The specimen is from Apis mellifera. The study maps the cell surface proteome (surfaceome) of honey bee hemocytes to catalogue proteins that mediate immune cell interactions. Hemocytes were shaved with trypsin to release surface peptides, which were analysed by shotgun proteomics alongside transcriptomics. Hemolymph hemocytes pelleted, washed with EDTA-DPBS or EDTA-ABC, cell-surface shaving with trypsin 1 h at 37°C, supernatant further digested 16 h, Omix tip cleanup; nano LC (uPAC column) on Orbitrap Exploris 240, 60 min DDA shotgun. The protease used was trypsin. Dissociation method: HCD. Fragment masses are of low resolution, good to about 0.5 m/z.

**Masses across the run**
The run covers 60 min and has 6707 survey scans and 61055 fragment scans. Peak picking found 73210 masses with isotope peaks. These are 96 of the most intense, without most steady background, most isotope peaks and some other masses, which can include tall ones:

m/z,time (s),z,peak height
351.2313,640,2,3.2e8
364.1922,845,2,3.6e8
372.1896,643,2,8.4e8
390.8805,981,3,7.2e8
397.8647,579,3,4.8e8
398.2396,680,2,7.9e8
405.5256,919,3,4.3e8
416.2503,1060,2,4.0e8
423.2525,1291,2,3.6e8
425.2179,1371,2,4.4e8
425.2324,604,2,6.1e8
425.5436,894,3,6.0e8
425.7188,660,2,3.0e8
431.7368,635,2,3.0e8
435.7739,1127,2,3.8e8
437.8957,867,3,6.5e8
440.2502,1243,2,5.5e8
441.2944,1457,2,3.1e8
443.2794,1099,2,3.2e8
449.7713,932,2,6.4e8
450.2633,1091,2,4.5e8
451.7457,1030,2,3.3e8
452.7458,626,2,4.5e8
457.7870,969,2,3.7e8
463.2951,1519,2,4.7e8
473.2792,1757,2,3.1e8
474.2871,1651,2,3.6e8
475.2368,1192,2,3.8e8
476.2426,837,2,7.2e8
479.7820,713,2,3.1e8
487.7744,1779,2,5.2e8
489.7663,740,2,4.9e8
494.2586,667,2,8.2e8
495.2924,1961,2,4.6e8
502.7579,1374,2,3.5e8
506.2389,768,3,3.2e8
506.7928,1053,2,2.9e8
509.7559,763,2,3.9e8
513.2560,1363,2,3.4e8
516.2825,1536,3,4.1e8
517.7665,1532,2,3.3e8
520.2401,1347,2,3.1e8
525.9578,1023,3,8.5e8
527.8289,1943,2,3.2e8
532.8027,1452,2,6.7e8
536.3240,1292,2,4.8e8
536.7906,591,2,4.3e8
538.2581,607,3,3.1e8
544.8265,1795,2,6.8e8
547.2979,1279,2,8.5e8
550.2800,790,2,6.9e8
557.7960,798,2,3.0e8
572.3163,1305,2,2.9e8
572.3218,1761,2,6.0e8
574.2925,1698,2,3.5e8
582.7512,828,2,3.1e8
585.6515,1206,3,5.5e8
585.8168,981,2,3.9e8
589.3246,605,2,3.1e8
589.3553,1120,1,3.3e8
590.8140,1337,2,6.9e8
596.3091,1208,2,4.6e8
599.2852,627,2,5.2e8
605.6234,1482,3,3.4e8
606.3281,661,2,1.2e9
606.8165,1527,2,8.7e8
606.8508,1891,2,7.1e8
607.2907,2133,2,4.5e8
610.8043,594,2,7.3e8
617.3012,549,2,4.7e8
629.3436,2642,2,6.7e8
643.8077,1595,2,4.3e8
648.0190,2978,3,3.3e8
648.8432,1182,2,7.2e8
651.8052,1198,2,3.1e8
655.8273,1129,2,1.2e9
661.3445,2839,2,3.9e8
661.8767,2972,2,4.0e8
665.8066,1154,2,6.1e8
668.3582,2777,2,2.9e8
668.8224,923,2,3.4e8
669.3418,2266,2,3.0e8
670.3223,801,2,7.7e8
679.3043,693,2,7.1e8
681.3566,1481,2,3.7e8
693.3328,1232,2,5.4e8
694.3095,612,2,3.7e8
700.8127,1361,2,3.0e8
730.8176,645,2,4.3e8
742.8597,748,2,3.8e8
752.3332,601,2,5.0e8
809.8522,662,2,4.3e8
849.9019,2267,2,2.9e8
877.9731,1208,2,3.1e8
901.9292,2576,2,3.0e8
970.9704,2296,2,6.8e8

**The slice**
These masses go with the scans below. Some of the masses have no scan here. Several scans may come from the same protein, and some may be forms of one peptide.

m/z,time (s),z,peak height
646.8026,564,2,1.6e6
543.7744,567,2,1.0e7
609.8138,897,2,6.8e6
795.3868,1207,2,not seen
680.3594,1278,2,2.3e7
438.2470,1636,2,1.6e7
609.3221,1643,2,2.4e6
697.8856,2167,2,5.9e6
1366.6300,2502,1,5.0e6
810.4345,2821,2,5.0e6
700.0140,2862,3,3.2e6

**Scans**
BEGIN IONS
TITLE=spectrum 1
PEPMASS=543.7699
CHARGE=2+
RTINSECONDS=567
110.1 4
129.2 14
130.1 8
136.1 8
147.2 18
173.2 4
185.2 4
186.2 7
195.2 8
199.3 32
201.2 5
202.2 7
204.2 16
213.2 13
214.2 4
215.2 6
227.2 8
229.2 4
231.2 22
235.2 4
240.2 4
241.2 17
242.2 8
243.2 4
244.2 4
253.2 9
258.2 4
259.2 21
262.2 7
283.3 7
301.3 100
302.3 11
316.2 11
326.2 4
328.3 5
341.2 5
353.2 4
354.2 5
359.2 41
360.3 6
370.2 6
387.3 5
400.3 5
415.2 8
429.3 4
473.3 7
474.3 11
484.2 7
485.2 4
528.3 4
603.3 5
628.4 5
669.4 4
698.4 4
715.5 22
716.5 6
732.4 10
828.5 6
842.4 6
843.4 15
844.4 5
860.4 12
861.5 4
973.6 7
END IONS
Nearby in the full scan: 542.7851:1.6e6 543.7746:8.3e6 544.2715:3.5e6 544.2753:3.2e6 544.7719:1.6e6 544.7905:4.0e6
Labelled peaks:
- y1 +K, 147.2
- y2 +D, 262.2
- y3 +P, 359.2
- y4 +D, 474.3
- y5 +E, 603.3
- y6 +E, 732.4
- y7 +Q, 860.4
- y8 +L, 973.6
- b2 +IL, 227.2
- y1-H2O, 129.2
- y3-H2O, 341.2
- y7-H2O, 842.4
- y7-NH3, 843.4
- a2, 199.3
- y3 13C, 360.3
- y7-NH3 13C, 844.4
- y7 13C, 861.5
Suggested sequence: ILQEEDPDK - 99%

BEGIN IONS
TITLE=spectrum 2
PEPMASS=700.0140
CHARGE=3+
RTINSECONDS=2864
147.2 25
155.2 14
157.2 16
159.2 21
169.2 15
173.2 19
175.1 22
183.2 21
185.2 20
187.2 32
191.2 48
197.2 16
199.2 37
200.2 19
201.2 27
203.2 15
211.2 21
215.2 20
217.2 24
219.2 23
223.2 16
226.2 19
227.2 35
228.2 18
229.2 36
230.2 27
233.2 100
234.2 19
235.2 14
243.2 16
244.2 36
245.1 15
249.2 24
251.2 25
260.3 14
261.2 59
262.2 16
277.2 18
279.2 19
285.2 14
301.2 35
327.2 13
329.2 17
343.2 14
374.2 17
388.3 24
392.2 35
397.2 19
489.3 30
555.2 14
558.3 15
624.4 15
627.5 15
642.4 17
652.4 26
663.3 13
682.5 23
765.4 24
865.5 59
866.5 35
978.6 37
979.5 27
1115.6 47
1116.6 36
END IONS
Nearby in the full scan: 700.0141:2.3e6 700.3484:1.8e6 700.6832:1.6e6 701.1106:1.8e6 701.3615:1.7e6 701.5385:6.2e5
Labelled peaks:
- y1 +K, 147.2
- y2 +P, 244.2
- y3 +G, 301.2
- y4 +S, 388.3
- y6 +QF, 663.3
- y8 +SD, 865.5
- y9 +I, 978.6
- y10 +H, 1115.6
- y10^2+, 558.3
- b2 +FA, 219.2
- y2-H2O, 226.2
- y2-NH3, 227.2
- b2-H2O, 201.2
- a2, 191.2
- y8 13C, 866.5
- y9 13C, 979.5
- y10 13C, 1116.6
Suggested sequence: FAPYIDYIHISDQFSGPK - 99%

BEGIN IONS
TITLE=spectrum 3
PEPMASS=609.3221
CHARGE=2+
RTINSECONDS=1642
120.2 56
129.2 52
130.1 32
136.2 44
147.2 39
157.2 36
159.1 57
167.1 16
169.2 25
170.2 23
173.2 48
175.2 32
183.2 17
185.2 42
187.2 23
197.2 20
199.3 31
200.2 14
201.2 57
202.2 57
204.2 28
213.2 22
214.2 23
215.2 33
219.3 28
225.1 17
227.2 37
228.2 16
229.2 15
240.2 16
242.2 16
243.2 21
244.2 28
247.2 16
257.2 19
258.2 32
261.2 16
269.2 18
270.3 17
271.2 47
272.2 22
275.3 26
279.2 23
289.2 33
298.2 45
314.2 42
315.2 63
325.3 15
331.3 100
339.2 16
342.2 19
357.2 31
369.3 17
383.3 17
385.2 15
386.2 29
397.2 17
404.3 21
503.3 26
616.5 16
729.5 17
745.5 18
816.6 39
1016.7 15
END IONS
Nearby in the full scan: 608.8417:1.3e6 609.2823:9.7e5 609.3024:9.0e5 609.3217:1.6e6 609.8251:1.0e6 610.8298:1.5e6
Labelled peaks:
- y1 +K, 147.2
- y2 +Q, 275.3
- y3 +E, 404.3
- y4 +V, 503.3
- y5 +L, 616.5
- y6 +E, 745.5
- y7 +A, 816.6
- y9 +SL, 1016.7
- b2 +SN, 202.2
- b3 +S, 289.2
- y1-H2O, 129.2
- y2-H2O, 257.2
- y3-H2O, 386.2
- b2-NH3, 185.2
- b3-H2O, 271.2
- b4-NH3, 385.2
- a3, 261.2
Suggested sequence: SNSLAELVEQK - 99%

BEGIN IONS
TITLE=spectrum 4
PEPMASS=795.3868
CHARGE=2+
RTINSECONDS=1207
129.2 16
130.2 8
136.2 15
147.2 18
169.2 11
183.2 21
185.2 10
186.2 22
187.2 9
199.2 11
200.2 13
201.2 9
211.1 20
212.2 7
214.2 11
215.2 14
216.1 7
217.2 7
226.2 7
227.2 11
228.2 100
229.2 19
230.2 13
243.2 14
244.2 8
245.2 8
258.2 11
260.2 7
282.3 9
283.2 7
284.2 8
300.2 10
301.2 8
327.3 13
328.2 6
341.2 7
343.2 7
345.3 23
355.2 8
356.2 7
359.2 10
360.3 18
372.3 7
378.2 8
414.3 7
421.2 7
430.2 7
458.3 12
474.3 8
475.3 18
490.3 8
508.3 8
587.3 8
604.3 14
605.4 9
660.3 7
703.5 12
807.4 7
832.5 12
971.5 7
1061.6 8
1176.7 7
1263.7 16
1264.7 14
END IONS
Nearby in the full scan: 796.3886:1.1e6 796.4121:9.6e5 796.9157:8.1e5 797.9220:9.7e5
Labelled peaks:
- y1 +K, 147.2
- y3 +NV, 360.3
- y4 +D, 475.3
- y5 +E, 604.3
- y6 +V, 703.5
- y7 +E, 832.5
- y9 +TQ, 1061.6
- y10 +D, 1176.7
- y11 +S, 1263.7
- b2 +LN, 228.2
- b3 +V, 327.3
- b4 +S, 414.3
- y1-H2O, 129.2
- y3-NH3, 343.2
- y4-NH3, 458.3
- y5-NH3, 587.3
- b2-NH3, 211.1
- a2, 200.2
- y11 13C, 1264.7
Suggested sequence: LNVSDTQEVEDNVK - 99%

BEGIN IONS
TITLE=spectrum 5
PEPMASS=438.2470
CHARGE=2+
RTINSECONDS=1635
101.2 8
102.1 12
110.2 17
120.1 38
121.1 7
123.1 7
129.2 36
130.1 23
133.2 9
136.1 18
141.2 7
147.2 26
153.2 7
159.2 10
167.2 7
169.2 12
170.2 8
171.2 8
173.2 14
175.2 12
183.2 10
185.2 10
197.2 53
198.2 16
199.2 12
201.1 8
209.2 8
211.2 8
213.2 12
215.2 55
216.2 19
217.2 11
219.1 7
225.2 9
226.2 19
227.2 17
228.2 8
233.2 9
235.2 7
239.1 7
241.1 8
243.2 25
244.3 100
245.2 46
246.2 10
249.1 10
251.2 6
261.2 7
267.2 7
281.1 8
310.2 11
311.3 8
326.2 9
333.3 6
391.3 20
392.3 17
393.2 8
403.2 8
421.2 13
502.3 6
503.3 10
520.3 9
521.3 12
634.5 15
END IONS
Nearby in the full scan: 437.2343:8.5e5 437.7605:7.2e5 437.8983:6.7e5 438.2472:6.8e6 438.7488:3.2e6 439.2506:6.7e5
Labelled peaks:
- y1 +K, 147.2
- y2 +P, 244.3
- y3 +F, 391.3
- y4 +E, 520.3
- b2 +EI, 243.2
- y1-H2O, 129.2
- y4-H2O, 502.3
- y4-NH3, 503.3
- b2-H2O, 225.2
- a1, 102.1
- a2, 215.2
- imm(F), 120.1
Suggested sequence: EILEFPK - 85%

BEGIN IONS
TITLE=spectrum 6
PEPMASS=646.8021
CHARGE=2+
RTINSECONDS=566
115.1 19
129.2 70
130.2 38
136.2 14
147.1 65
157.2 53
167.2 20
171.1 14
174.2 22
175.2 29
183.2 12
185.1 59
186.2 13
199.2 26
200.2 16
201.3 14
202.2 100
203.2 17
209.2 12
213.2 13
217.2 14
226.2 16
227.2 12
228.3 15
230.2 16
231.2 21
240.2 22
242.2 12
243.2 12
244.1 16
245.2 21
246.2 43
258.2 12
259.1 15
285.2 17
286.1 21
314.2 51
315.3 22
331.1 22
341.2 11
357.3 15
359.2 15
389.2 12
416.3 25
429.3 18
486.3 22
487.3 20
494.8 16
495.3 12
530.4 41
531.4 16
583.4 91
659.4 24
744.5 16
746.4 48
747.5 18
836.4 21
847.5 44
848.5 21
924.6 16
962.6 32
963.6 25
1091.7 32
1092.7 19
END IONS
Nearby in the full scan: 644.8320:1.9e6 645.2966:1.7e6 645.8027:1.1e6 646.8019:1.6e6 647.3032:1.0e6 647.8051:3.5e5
Labelled peaks:
- y1 +K, 147.1
- y2 +V, 246.2
- y3 +L, 359.2
- y4 +G, 416.3
- y5 +N, 530.4
- y6 +E, 659.4
- y7 +S, 746.4
- y8 +T, 847.5
- y9 +D, 962.6
- y10 +E, 1091.7
- b2 +SN, 202.2
- b3 +E, 331.1
- y1-H2O, 129.2
- y2-H2O, 228.3
- b2-NH3, 185.1
- b3-NH3, 314.2
- b4-NH3, 429.3
- a2, 174.2
- y5 13C, 531.4
- y7 13C, 747.5
- y8 13C, 848.5
- y10 13C, 1092.7
Suggested sequence: SNEDTSENGLVK - 99%

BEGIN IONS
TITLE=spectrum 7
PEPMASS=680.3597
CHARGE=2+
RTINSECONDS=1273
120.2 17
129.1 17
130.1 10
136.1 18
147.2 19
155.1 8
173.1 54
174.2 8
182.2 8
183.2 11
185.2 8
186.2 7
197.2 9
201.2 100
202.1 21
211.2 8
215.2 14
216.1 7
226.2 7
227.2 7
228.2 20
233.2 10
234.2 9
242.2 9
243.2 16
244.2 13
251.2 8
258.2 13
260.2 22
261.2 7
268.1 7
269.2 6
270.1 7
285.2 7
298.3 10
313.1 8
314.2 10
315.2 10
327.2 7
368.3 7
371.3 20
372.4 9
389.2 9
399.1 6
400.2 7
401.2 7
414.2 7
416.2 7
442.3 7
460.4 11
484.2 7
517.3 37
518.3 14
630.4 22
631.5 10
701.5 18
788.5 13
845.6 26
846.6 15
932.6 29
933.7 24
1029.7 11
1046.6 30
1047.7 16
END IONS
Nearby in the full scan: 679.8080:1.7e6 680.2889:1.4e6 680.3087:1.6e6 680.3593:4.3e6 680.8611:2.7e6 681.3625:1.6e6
Labelled peaks:
- y1 +K, 147.2
- y2 +I, 260.2
- y3 +E, 389.2
- y4 +A, 460.4
- y5 +G, 517.3
- y6 +L, 630.4
- y7 +A, 701.5
- y8 +S, 788.5
- y9 +G, 845.6
- y10 +S, 932.6
- y11 +N, 1046.6
- b2 +AE, 201.2
- b3 +I, 314.2
- y1-H2O, 129.1
- y2-H2O, 242.2
- y2-NH3, 243.2
- y3-H2O, 371.3
- y4-H2O, 442.3
- a2, 173.1
- a4, 400.2
- y5 13C, 518.3
- y6 13C, 631.5
- y9 13C, 846.6
- y11 13C, 1047.7
Suggested sequence: AEINSGSALGAEIK - 99%

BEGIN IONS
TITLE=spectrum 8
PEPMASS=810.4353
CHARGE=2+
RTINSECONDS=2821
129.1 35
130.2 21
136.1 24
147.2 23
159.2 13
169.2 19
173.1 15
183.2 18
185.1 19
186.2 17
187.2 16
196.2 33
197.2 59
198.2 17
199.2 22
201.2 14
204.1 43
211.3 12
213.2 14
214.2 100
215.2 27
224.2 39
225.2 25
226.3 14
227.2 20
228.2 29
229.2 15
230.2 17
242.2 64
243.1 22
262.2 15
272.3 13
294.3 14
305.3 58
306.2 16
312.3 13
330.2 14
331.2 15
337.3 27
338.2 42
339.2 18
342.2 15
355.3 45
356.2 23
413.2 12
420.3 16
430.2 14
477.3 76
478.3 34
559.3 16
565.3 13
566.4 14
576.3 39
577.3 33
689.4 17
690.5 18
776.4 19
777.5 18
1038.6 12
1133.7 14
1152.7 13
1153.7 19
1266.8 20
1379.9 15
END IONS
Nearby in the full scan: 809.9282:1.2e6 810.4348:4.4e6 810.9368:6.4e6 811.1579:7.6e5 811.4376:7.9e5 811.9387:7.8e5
Labelled peaks:
- y1 +K, 147.2
- y2 +G, 204.1
- y3 +T, 305.3
- y4 +D, 420.3
- y5 +G, 477.3
- y6 +V, 576.3
- y7 +L, 689.4
- y8 +S, 776.4
- y11 +DNF, 1152.7
- b2 +QL, 242.2
- b3 +L, 355.3
- y1-H2O, 129.1
- y6-NH3, 559.3
- b2-H2O, 224.2
- b3-H2O, 337.3
- b3-NH3, 338.2
- b5-H2O, 565.3
- b5-NH3, 566.4
- a2, 214.2
Suggested sequence: QLLLDNFSLVGDTGK - 99%

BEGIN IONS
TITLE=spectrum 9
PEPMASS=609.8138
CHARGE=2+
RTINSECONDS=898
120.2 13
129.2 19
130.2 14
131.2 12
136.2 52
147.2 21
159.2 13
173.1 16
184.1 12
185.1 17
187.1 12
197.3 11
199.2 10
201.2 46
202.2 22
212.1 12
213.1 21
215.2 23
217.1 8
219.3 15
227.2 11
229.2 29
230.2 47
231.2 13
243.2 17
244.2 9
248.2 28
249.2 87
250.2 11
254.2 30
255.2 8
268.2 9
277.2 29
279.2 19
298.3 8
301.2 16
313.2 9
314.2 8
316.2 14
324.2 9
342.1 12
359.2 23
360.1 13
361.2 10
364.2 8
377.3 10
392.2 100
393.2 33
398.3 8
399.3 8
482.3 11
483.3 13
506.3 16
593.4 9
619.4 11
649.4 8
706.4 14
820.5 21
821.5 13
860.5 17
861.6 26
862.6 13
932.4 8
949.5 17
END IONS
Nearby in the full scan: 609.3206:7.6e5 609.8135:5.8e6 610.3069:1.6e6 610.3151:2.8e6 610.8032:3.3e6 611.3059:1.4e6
Labelled peaks:
- y1 +K, 147.2
- y2 +T, 248.2
- y8, 860.5
- b2 +ND, 230.2
- b3 +E, 359.2
- b2-H2O, 212.1
- b2-NH3, 213.1
- b3-NH3, 342.1
Suggested sequence: NDEPSTLTITK - 99%

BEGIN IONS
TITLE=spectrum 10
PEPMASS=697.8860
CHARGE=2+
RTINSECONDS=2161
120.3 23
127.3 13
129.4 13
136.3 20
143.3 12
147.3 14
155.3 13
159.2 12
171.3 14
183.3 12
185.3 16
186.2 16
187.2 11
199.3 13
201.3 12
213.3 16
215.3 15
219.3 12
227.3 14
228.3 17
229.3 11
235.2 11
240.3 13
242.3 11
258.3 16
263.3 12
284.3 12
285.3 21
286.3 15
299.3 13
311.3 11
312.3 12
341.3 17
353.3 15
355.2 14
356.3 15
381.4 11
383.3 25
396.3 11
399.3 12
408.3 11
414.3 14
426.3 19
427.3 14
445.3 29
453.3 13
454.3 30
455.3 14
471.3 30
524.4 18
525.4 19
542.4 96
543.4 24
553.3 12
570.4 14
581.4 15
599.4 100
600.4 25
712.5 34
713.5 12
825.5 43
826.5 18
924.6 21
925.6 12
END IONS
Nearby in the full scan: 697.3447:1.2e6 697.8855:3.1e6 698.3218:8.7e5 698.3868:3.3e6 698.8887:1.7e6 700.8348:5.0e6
Labelled peaks:
- y1 +K, 147.3
- y5, 445.3
- y6 +P, 542.4
- y7 +G, 599.4
- y8 +L, 712.5
- y9 +L, 825.5
- y10 +V, 924.6
- b5, 471.3
- b6 +V, 570.4
- y6-H2O, 524.4
- y7-H2O, 581.4
- b4-NH3, 383.3
- b5-H2O, 453.3
- b5-NH3, 454.3
- b6-NH3, 553.3
- a3, 258.3
- y6 13C, 543.4
- y7 13C, 600.4
- y8 13C, 713.5
- y9 13C, 826.5
- y10 13C, 925.6
Suggested sequence: N[Deamidated]GINAVLLGPPGSGK - 80%; NGIN[Deamidated]AVLLGPPGSGK - 15%
The peaks do not settle the modification site.

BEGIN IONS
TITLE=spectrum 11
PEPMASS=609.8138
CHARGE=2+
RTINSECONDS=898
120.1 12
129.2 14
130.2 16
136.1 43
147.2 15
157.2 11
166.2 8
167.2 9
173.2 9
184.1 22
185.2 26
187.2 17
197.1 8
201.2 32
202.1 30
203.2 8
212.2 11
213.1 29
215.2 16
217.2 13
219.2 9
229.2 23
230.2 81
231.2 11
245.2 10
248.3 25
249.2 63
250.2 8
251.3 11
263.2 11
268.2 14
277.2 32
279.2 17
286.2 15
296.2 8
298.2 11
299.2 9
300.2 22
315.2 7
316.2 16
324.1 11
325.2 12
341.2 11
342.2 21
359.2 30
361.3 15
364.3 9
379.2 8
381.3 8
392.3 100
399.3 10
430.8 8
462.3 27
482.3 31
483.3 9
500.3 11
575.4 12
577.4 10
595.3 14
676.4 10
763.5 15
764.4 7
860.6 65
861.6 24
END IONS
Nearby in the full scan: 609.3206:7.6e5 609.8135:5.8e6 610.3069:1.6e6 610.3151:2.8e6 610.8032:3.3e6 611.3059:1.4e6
Same precursor as scan 9 and at about the same time. Recurring here: scan 9's b2, b3, y1, y2 and y8.
Labelled peaks:
- y1 +K, 147.2
- y2 +T, 248.3
- y3 +I, 361.3
- y4 +T, 462.3
- y5 +L, 575.4
- y6 +T, 676.4
- y7 +S, 763.5
- y8 +P, 860.6
- y8^2+, 430.8
- b2 +ND, 230.2
- b3 +E, 359.2
- y1-H2O, 129.2
- y1-NH3, 130.2
- b2-H2O, 212.2
- b2-NH3, 213.1
- b3-H2O, 341.2
- b3-NH3, 342.2
- y7 13C, 764.4
- y8 13C, 861.6
Suggested sequence: NDEPSTLTITK - 99%

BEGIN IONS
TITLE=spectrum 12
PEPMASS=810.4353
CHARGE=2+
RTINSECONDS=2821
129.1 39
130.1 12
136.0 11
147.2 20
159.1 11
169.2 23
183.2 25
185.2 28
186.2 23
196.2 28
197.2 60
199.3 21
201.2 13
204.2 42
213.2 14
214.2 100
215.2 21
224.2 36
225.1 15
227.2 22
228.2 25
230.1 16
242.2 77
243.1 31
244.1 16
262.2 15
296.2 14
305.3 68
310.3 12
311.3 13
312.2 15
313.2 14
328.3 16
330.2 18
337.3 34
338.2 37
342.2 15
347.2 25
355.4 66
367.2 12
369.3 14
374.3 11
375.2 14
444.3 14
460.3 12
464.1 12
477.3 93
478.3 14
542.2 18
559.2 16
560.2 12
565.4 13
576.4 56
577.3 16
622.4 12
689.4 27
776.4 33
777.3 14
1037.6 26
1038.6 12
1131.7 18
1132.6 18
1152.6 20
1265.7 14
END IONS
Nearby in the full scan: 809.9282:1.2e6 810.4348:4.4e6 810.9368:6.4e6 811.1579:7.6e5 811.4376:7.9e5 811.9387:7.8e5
The same precursor as scan 8 and at about the same time. Shared peaks include that scan's y1, y2, y3, y5, y6, y7, y8 and y11.
Labelled peaks:
- y1 +K, 147.2
- y2 +G, 204.2
- y3 +T, 305.3
- y5 +GD, 477.3
- y6 +V, 576.4
- y7 +L, 689.4
- y8 +S, 776.4
- y10 +NF, 1037.6
- y11 +D, 1152.6
- y12 +L, 1265.7
- b2 +QL, 242.2
- b3 +L, 355.4
- y1-H2O, 129.1
- b2-H2O, 224.2
- b3-H2O, 337.3
- b3-NH3, 338.2
- b5-H2O, 565.4
- a2, 214.2
- y5 13C, 478.3
- y6 13C, 577.3
- y8 13C, 777.3
- y10 13C, 1038.6
Suggested sequence: QLLLDNFSLVGDTGK - 99%

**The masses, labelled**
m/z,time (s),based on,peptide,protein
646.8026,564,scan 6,SNEDTSENGLVK,PAT complex subunit CCDC47 (A0A7M7MT76)
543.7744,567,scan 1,ILQEEDPDK,PAT complex subunit CCDC47 (A0A7M7MT76)
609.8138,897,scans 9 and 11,NDEPSTLTITK,PAT complex subunit CCDC47 (A0A7M7MT76)
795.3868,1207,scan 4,LNVSDTQEVEDNVK,Probable WRKY transcription factor protein 1 isoform X1 (A0A7M7GP76)
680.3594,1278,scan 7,AEINSGSALGAEIK,Adenylate kinase (A0A7M7RAT2)
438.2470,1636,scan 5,EILEFPK,Adenylate kinase (A0A7M7RAT2)
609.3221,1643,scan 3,SNSLAELVEQK,Probable WRKY transcription factor protein 1 isoform X1 (A0A7M7GP76)
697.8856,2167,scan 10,N[Deamidated]GINAVLLGPPGSGK (site uncertain),Adenylate kinase (A0A7M7RAT2)
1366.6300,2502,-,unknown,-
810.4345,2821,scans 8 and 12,QLLLDNFSLVGDTGK,PAT complex subunit CCDC47 (A0A7M7MT76)
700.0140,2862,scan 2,FAPYIDYIHISDQFSGPK,PAT complex subunit CCDC47 (A0A7M7MT76)

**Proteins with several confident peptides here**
- Scans 1, 2, 6, 8, 9, 11 and 12: 5 peptides of PAT complex subunit CCDC47 (412935, A0A7M7MT76). These scans cover residues 111-121, 170-196, 320-337 and 440-448 of its 476 residues.
- Scans 3 and 4: 2 peptides of Probable WRKY transcription factor protein 1 isoform X1 (LOC411326, A0A7M7GP76). These scans cover residues 379-392 and 941-951 of its 975 residues.
- Scans 5, 7 and 10: 3 peptides of Adenylate kinase (551523, A0A7M7RAT2). These scans cover residues 11-17, 22-36 and 60-73 of its 252 residues.